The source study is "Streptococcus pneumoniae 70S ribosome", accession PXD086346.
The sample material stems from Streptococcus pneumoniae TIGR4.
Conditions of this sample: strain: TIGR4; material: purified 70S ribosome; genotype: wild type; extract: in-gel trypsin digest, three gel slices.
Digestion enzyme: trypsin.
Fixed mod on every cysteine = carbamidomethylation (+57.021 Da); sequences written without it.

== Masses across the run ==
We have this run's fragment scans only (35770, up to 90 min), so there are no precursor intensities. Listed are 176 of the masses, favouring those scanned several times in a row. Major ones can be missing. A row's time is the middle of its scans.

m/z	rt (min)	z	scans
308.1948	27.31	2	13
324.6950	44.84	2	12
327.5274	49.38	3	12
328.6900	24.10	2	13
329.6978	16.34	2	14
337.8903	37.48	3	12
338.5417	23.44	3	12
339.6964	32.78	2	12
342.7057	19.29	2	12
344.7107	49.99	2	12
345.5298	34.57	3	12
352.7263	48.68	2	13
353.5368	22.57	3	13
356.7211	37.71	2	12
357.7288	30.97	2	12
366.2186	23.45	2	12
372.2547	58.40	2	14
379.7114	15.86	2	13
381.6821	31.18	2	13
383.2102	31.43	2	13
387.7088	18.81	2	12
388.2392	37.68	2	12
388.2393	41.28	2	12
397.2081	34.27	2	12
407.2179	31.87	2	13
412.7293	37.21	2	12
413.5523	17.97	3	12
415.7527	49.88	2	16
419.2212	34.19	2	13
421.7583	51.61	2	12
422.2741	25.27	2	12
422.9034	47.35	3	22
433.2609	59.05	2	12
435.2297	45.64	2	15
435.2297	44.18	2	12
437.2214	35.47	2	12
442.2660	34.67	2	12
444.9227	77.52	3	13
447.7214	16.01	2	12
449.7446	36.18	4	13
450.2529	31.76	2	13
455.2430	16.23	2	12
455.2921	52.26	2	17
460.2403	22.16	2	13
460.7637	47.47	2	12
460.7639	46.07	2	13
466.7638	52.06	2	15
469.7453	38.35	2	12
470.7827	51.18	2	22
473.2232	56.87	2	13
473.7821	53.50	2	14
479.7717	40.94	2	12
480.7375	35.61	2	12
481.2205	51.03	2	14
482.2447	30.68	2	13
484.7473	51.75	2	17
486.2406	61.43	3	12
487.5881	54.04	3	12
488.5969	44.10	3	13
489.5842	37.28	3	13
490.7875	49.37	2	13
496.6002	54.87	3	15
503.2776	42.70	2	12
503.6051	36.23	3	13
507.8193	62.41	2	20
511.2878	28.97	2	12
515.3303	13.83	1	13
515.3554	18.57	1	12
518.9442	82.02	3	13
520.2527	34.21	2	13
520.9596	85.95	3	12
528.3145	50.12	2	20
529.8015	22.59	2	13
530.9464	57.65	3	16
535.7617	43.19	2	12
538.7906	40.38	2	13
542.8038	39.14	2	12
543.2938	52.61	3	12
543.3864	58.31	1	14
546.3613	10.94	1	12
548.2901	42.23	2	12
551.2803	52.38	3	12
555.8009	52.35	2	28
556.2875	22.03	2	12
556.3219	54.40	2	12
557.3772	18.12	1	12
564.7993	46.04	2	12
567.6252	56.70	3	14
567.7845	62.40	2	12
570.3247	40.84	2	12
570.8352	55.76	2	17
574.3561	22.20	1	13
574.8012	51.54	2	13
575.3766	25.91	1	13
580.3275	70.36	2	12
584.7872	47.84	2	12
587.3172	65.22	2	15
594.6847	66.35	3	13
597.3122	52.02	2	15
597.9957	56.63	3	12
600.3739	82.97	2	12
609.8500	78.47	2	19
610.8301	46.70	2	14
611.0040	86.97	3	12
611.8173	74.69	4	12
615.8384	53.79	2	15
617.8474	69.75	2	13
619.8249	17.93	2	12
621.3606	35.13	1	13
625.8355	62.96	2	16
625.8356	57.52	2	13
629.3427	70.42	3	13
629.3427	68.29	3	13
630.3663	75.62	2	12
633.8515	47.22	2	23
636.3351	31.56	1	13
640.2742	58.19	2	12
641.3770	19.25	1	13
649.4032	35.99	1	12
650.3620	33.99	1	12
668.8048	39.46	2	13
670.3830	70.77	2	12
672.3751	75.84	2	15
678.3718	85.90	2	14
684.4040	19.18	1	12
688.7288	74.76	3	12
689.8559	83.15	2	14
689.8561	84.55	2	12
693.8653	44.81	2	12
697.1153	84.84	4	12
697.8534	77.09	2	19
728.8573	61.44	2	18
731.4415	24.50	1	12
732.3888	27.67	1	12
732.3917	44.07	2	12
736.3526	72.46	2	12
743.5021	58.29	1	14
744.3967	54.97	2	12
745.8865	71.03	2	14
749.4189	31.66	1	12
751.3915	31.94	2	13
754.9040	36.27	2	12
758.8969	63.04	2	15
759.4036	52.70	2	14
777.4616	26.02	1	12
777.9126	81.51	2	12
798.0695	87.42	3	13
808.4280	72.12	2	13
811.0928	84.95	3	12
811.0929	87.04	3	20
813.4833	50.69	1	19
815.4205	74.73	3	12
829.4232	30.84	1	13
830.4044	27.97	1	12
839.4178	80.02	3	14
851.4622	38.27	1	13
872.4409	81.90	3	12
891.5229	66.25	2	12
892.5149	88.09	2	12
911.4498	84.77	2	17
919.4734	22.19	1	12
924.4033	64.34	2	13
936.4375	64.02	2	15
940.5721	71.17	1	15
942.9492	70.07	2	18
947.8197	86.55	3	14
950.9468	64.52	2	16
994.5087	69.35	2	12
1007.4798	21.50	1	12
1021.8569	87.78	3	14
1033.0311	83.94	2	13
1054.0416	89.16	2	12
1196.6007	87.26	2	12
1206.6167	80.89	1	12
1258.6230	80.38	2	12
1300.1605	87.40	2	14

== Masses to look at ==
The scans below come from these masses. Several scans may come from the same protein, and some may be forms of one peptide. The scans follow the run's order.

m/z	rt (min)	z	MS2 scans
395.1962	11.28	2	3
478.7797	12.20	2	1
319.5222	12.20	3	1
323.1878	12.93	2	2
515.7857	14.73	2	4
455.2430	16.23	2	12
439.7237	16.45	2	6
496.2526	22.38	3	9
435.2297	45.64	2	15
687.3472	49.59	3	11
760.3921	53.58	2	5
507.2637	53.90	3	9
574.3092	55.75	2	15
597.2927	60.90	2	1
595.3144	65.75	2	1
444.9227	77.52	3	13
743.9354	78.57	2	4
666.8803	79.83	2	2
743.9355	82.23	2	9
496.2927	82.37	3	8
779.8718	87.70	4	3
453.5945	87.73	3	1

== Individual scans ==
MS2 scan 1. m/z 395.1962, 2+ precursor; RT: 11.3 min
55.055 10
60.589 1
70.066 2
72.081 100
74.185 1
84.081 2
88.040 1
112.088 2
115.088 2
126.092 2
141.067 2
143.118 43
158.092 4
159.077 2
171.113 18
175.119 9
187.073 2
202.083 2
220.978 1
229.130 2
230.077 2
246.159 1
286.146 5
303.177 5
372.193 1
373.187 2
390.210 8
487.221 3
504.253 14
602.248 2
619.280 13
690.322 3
Match: VADNSGAR
Estimated confidence: confident, 99%
Fragment annotation: imm V at 72.08, a2 at 143.12, b2 at 171.11, y5 at 504.25, y6 at 619.28, y1 at 175.12, y4 at 390.21, y3 at 303.18, y1-NH3 at 158.09, b5 at 487.22, y7 at 690.32, y4-NH3 at 373.19, int. AD at 187.07, y2-NH3 at 229.13, int. DN at 230.08, y6-NH3 at 602.25, imm R-NH3 at 112.09, int. NS at 202.08, int. AD-CO at 159.08, imm D at 88.04, y4-H2O at 372.19, y2 at 246.16

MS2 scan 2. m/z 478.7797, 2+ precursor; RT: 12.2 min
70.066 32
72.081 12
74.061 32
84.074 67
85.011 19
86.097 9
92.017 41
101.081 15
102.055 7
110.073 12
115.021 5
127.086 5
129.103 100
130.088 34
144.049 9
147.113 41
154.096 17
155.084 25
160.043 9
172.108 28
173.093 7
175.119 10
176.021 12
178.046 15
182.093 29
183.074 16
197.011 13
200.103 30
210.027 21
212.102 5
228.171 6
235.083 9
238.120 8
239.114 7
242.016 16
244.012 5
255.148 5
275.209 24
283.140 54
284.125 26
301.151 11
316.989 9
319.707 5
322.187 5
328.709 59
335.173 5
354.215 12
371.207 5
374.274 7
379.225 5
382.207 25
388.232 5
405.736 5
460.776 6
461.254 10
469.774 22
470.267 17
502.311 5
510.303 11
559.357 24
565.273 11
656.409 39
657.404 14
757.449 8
Match: QATPGGAVKK
Estimated confidence: confident, 99%
Fragment annotation: y1-H2O at 129.10, y7^2 at 328.71, b3-H2O at 283.14, y1 at 147.11, y7 at 656.41, y1-NH3 at 130.09, imm T at 74.06, imm P at 70.07, b2 at 200.10, b2-H2O at 182.09, a2 at 172.11, b3-NH3 at 284.13, int. PGGAV at 382.21, y6 at 559.36, y2 at 275.21, prec-H2O^2 at 469.77, prec-NH3^2 at 470.27, b2-NH3 at 183.07, imm V at 72.08, b7-H2O at 565.27, b3 at 301.15, int. PGGAVK at 510.30, y8 at 757.45, y3 at 374.27, int. AT at 173.09, int. VK at 228.17, int. PGG at 212.10

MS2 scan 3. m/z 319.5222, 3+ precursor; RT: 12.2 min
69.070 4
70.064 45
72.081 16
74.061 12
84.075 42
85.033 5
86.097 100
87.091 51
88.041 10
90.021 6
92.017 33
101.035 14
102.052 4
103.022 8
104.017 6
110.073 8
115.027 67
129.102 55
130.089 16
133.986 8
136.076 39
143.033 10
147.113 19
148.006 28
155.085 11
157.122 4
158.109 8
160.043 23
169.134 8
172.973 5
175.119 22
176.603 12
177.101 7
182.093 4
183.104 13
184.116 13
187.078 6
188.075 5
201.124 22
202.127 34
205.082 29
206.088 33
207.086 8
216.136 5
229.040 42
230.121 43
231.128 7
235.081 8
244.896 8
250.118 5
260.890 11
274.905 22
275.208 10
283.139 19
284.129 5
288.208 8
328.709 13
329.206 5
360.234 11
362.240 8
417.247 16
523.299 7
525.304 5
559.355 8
Same neutral mass as scan 2, in a different charge state and at about the same time. Shared peaks include scan 2's y1, y2, y6 and y7^2.
Match: QATPGGAVKK
Estimated confidence: probable, 90%
Fragment annotation: y1-H2O at 129.10, imm P at 70.06, y1 at 147.11, b3-H2O at 283.14, imm V at 72.08, y7^2 at 328.71, y1^2 at 74.06, y2 at 275.21, y6 at 559.36, b2-H2O at 182.09

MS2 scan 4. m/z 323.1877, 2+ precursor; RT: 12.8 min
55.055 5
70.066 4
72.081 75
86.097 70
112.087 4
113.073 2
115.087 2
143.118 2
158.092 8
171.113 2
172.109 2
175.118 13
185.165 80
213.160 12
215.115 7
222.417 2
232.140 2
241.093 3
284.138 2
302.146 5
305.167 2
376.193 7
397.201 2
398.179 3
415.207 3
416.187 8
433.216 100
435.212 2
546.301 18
Match: VLGGSGR
Estimated confidence: confident, 99%
Fragment annotation: y5 at 433.22, a2 at 185.17, imm V at 72.08, imm L/I at 86.10, y6 at 546.30, y1 at 175.12, b2 at 213.16, y1-NH3 at 158.09, y5-NH3 at 416.19, y4 at 376.19, y2-NH3 at 215.12, y3-NH3 at 302.15, imm R-NH3 at 112.09, y5-H2O at 415.21, int. LG at 171.11, y2 at 232.14, int. LG-CO at 143.12

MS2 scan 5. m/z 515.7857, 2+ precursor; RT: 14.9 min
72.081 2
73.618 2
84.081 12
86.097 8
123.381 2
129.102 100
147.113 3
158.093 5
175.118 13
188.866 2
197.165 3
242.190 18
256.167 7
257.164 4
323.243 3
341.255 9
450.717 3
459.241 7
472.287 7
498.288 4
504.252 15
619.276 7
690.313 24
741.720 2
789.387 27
Compared with scan 1, this peptide measures about 241.18 Da heavier. Recurring here: scan 1's y1, y5, y6 and y7.
Match: LKVADNSGAR
Estimated confidence: confident, 99%
Fragment annotation: y8 at 789.39, y7 at 690.31, b2 at 242.19, y5 at 504.25, y1 at 175.12, imm K-NH3 at 84.08, b3 at 341.26, imm L/I at 86.10, y6 at 619.28, y9^2 at 459.24, y1-NH3 at 158.09, b3-H2O at 323.24, imm V at 72.08

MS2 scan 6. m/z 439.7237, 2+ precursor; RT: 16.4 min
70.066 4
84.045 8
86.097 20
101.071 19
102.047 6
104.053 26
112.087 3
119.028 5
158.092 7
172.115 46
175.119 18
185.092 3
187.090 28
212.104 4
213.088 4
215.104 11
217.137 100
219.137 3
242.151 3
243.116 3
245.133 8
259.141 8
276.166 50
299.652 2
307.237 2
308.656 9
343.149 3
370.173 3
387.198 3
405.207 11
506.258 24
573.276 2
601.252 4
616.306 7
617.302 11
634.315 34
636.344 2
Match: MIQTETR
Estimated confidence: confident, 99%
Fragment annotation: a2 at 217.14, y2 at 276.17, y5 at 634.32, imm M at 104.05, y4 at 506.26, imm L/I at 86.10, imm Q at 101.07, y1 at 175.12, y3 at 405.21, y5-H2O^2 at 308.66, imm E-H2O at 84.05, b2 at 245.13, y2-NH3 at 259.14, y1-NH3 at 158.09, y5-H2O at 616.31, y3-H2O at 387.20, int. IQ at 242.15, imm R-NH3 at 112.09

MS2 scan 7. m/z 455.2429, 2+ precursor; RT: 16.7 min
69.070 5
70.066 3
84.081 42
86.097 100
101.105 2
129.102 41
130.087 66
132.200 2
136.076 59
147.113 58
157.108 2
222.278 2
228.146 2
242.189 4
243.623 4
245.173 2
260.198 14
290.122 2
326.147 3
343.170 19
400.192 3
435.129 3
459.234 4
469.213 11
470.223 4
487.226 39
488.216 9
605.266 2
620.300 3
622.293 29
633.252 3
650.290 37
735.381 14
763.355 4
Match: RADGSYIK
Estimated confidence: confident, 99%
Fragment annotation: imm L/I at 86.10, y1-NH3 at 130.09, imm Y at 136.08, y1 at 147.11, imm K-NH3 at 84.08, y1-H2O at 129.10, b5 at 487.23, b6 at 650.29, a6 at 622.29, b3 at 343.17, y2 at 260.20, b5-H2O at 469.21, a5 at 459.23, b3-NH3 at 326.15, b4 at 400.19, b2 at 228.15

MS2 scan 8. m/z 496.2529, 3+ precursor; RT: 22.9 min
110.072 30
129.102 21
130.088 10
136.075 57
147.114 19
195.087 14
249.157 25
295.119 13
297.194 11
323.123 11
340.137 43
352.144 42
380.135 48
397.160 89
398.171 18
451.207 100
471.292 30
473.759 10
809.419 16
Match: none found

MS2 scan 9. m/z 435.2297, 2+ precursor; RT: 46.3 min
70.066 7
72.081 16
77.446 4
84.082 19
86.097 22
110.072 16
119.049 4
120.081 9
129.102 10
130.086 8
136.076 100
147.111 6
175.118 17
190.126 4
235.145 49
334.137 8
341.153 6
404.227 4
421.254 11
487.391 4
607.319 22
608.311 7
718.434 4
Match: KAGFFGDK
Estimated confidence: likely, 65%
Fragment annotation: imm K-NH3 at 84.08, y1-H2O at 129.10, imm F at 120.08, y1-NH3 at 130.09, b6 at 608.31, y1 at 147.11, b4 at 404.23

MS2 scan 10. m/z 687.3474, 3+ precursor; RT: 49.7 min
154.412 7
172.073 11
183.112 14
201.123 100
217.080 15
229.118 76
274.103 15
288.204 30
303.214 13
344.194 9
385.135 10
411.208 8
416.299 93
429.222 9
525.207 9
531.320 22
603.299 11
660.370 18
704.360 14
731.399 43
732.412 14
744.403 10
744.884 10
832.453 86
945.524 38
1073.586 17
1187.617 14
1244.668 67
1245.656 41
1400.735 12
Match: VETNGASGVGNQLTAEDIRK selected as M+1
Estimated confidence: probable, 90%
Fragment annotation: a2 at 201.12, y3 at 416.30, y7 at 832.45, b2 at 229.12, y11 at 1244.67, y6 at 731.40, y8 at 945.52, y4 at 531.32, y5 at 660.37, y9 at 1073.59, y10 at 1187.62, y2 at 303.21, y13 at 1400.74, int. NG at 172.07, y14^2 at 744.40

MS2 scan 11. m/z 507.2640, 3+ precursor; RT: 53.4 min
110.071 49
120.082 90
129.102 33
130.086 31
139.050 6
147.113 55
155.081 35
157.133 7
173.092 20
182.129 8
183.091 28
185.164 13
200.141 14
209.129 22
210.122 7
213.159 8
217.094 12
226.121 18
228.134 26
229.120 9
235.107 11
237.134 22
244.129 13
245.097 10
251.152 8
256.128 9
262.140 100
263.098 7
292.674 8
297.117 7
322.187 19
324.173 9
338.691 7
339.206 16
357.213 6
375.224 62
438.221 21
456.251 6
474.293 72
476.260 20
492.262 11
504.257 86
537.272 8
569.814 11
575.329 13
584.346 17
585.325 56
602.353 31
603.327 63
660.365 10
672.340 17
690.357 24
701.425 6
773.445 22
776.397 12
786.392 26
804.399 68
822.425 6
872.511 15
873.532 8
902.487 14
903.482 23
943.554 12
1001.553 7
Match: FDENAAVIIREDK
Estimated confidence: confident, 99%
Fragment annotation: y2 at 262.14, imm F at 120.08, y1 at 147.11, y1-H2O at 129.10, y1-NH3 at 130.09, y6 at 773.45, y7 at 872.51, y2-H2O at 244.13, y8 at 943.55, a2 at 235.11, b2-H2O at 245.10, y5 at 660.37, b2 at 263.10

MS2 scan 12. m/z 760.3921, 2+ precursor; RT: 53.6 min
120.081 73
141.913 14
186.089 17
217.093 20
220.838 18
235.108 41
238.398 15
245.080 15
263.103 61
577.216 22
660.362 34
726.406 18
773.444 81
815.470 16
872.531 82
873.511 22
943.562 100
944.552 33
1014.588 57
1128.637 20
The same neutral mass as scan 11, in a different charge state and at about the same time. Shared peaks include that scan's b2, y5, y6, y7 and y8.
Match: FDENAAVIIREDK
Estimated confidence: confident, 99%
Fragment annotation: y8 at 943.56, y7 at 872.53, y6 at 773.44, imm F at 120.08, b2 at 263.10, y9 at 1014.59, a2 at 235.11, y5 at 660.36, b5 at 577.22, y10 at 1128.64

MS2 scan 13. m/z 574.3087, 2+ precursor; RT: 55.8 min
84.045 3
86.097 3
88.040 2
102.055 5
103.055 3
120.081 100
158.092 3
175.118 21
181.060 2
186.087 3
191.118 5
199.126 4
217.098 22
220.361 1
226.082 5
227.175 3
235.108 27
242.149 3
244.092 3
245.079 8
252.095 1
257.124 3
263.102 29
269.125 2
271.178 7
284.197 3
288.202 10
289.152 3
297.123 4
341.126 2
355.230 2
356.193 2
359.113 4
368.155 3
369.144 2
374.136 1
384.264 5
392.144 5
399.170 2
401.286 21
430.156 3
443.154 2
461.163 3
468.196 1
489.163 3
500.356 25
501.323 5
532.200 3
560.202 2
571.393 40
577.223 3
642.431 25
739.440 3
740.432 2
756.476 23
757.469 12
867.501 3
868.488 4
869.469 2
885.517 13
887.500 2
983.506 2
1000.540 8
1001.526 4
Relative to scan 12, this peptide measures about 372.17 Da lighter. The peaks in common include that scan's b2 and b5. Moved by the same mass: scan 12's y5 to 288.20 (y2 here), y6 to 401.29 (y3 here), y7 to 500.36 (y4 here), y8 to 571.39 (y5 here), y9 to 642.43 (y6 here).
Match: FDENAAVIIR
Estimated confidence: confident, 99%
Fragment annotation: imm F at 120.08, y5 at 571.39, b2 at 263.10, a2 at 235.11, y6 at 642.43, y4 at 500.36, y7 at 756.48, y3 at 401.29, y1 at 175.12, y8 at 885.52, y2 at 288.20, y9 at 1000.54, int. DE at 245.08, y2-NH3 at 271.18, imm E at 102.06, b3 at 392.14, int. EN-H2O at 226.08, y3-NH3 at 384.26, y8-NH3 at 868.49, int. DENA at 430.16, int. AAV at 242.15, int. EN at 244.09, y7-NH3 at 739.44, y1-NH3 at 158.09, imm E-H2O at 84.05, int. NAA at 257.12, int. NA at 186.09, int. AVI at 284.20, b5 at 577.22, y8-H2O at 867.50, int. II at 227.18, imm L/I at 86.10, b4-NH3 at 489.16, int. NAAV at 356.19, y9-NH3 at 983.51, imm D at 88.04, b5-NH3 at 560.20, b3-H2O at 374.14

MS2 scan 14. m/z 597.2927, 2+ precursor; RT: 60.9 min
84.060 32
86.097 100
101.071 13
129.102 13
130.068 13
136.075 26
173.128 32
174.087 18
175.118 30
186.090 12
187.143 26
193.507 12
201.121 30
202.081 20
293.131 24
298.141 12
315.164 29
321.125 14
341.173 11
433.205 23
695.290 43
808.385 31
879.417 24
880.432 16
Match: NSLALFDEER
Estimated confidence: confident, 99%
Fragment annotation: imm L/I at 86.10, y5 at 695.29, int. SL-CO at 173.13, y6 at 808.39, int. SL at 201.12, y1 at 175.12, b3 at 315.16, y7 at 879.42, y3 at 433.21, b2 at 202.08, a2 at 174.09, b3-NH3 at 298.14

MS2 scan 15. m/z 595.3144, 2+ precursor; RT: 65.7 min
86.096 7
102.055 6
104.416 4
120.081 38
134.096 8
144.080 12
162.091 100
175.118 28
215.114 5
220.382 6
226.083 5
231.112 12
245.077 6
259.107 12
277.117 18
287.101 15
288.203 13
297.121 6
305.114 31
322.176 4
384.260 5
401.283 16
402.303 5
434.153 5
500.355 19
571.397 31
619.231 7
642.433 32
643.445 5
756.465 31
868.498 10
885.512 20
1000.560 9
Relative to scan 13, this peptide measures about 42.01 Da heavier. Recurring here: scan 13's y2, y3, y4, y5, y6, y7, y8 and y9. Shifted by that mass: that scan's b2 to 305.11, b3 to 434.15, b5 to 619.23.
Match: [+42.0106]-FDENAAVIIR
Estimated confidence: probable, 85%
Fragment annotation: a1 at 162.09, imm F at 120.08, y6 at 642.43, y7 at 756.47, b2 at 305.11, y5 at 571.40, y1 at 175.12, y8 at 885.51, y4 at 500.36, a2 at 277.12, y3 at 401.28, b2-H2O at 287.10, y2 at 288.20, y8-NH3 at 868.50, y9 at 1000.56, b5 at 619.23, imm L/I at 86.10, int. DE at 245.08, imm E at 102.06, b3 at 434.15, y3-NH3 at 384.26

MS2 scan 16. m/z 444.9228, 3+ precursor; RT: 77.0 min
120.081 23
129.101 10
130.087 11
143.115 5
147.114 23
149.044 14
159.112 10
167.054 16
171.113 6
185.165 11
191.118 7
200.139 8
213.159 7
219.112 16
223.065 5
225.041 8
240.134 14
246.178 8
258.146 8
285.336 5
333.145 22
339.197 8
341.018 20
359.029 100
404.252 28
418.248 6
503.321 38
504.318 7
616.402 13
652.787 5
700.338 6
Match: FANIGDVIVASVK
Estimated confidence: confident, 99%
Fragment annotation: y5 at 503.32, y4 at 404.25, y1 at 147.11, imm F at 120.08, b2 at 219.11, int. VAS-H2O at 240.13, y6 at 616.40, y1-NH3 at 130.09, y1-H2O at 129.10, y2 at 246.18, int. VAS at 258.15, a2 at 191.12, b7-NH3 at 700.34

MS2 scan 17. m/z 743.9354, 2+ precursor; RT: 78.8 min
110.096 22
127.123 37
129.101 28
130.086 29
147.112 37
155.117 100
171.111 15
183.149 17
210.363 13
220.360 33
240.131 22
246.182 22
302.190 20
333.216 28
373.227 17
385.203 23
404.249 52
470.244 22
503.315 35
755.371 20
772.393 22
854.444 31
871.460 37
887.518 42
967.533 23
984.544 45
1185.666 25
Relative to scan 16, the neutral mass is about 154.11 Da heavier. Shared peaks include scan 16's y1, y2, y4 and y5. Shifted by that mass: that scan's b2 to 373.23 (b3 here).
Match: [+26.0157]-KFANIGDVIVASVK
Estimated confidence: probable, 90%
Fragment annotation: b1 at 155.12, y4 at 404.25, b9 at 984.54, y9 at 887.52, b8 at 871.46, a1 at 127.12, y1 at 147.11, y5 at 503.32, b8-NH3 at 854.44, y1-NH3 at 130.09, y1-H2O at 129.10, y3 at 333.22, y12 at 1185.67, int. IGDV at 385.20, b9-NH3 at 967.53, b4-NH3 at 470.24, b7 at 772.39, y2 at 246.18, b2 at 302.19, b7-NH3 at 755.37, b3 at 373.23, int. IG at 171.11

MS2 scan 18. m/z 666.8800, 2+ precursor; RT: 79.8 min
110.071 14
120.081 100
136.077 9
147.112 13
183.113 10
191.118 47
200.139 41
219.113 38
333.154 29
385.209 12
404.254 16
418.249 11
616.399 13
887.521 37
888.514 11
The same neutral mass as scan 16, in a different charge state, but 3 min later. The peaks in common include that scan's b2, y1, y4 and y6.
Match: FANIGDVIVASVK
Estimated confidence: confident, 99%
Fragment annotation: imm F at 120.08, a2 at 191.12, b2 at 219.11, y9 at 887.52, b3 at 333.15, y4 at 404.25, y6 at 616.40, y1 at 147.11, int. IGDV at 385.21

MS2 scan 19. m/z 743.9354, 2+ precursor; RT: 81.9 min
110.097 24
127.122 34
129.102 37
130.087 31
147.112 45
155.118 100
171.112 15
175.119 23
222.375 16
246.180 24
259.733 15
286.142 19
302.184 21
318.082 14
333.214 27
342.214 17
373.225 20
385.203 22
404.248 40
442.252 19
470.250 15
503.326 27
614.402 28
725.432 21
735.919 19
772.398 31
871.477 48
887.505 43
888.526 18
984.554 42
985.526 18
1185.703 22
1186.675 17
Same precursor as scan 17, but 3 min later. Recurring here: that scan's b8, b9, y1, y2, y3, y4, y5 and y9.
Match: [+26.0157]-KFANIGDVIVASVK
Estimated confidence: probable, 85%
Fragment annotation: b1 at 155.12, b8 at 871.48, y1 at 147.11, y9 at 887.51, b9 at 984.55, y4 at 404.25, y1-H2O at 129.10, a1 at 127.12, b7 at 772.40, y1-NH3 at 130.09, y5 at 503.33, y3 at 333.21, y2 at 246.18, y12 at 1185.70, b2 at 302.18, b3 at 373.23, int. IGD at 286.14, int. IG at 171.11

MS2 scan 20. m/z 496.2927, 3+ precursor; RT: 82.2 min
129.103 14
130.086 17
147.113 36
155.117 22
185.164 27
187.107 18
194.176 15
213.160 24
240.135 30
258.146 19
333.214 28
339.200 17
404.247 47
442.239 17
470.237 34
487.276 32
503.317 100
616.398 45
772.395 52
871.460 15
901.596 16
The same neutral mass as scan 17, at another charge, but 3 min later. Recurring here: that scan's b1, b7, b8, y1, y3, y4 and y5.
Match: [+26.0157]-KFANIGDVIVASVK
Estimated confidence: probable, 90%
Fragment annotation: y5 at 503.32, b7 at 772.40, y4 at 404.25, y6 at 616.40, y1 at 147.11, b4-NH3 at 470.24, int. VAS-H2O at 240.14, y3 at 333.21, int. VI-CO at 185.16, int. VI at 213.16, b1 at 155.12, int. VAS at 258.15, int. SV at 187.11, y1-NH3 at 130.09, b8 at 871.46, y1-H2O at 129.10

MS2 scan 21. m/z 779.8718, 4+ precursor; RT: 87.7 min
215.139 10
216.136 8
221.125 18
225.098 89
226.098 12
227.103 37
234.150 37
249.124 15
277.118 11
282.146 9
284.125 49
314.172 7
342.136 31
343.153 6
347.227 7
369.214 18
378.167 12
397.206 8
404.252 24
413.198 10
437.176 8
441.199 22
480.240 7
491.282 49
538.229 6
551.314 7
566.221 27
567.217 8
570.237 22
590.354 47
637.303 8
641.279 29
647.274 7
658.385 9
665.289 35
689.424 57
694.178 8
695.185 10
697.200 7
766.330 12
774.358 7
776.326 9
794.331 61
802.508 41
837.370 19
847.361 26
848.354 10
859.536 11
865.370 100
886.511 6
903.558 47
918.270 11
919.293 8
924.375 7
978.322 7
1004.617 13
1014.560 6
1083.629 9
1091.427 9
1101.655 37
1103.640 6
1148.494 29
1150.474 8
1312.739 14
Match: not identified

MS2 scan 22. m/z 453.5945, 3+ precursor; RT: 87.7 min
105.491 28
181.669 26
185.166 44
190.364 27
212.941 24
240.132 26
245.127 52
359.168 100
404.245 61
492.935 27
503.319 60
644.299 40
Match: [+26.0157]-FANIGDVIVASVK
Estimated confidence: possible, 40%
Fragment annotation: b3 at 359.17, y4 at 404.25, y5 at 503.32, b2 at 245.13, b6 at 644.30

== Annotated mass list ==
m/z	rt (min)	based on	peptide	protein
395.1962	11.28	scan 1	VADNSGAR	rplN
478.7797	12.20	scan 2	QATPGGAVKK	rplN
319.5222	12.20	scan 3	QATPGGAVKK	rplN
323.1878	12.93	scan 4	VLGGSGR	rplN
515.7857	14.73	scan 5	LKVADNSGAR	rplN
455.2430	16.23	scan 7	RADGSYIK	rplN
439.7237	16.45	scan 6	MIQTETR	rplN
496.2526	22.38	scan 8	unknown	-
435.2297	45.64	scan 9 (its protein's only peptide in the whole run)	KAGFFGDK (uncertain)	Transposase, IS1380-Spn1 related, truncation (A0A0H2XFI4), if the peptide is right (rests on one peptide)
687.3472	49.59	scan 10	VETNGASGVGNQLTAEDIRK selected as M+1	PTS system, fructose specific IIABC components (A0A0H2UPH7)
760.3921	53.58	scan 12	FDENAAVIIREDK	rplN
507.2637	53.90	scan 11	FDENAAVIIREDK	rplN
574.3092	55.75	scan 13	FDENAAVIIR	rplN
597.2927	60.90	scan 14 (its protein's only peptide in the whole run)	NSLALFDEER	Integral membrane protein (A0A0H2US29) (rests on one peptide)
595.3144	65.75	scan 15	[+42.0106]-FDENAAVIIR	rplN
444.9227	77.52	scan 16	FANIGDVIVASVK	rplN
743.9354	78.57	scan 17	[+26.0157]-KFANIGDVIVASVK	rplN
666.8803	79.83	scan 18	FANIGDVIVASVK	rplN
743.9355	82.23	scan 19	[+26.0157]-KFANIGDVIVASVK	rplN
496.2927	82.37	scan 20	[+26.0157]-KFANIGDVIVASVK	rplN
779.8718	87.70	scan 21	unknown	-
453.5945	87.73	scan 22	[+26.0157]-FANIGDVIVASVK (only a guess)	rplN, if the peptide is right

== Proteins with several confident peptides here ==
- Scans 1, 2, 3, 4, 5, 6, 7, 11, 12, 13, 15, 16, 17, 18, 19 and 20: 10 peptides of Large ribosomal subunit protein uL14 (rplN, P0A473). These scans cover residues 1-17, 24-54 and 71-91 of its 122 residues. Scan 22 may belong here too.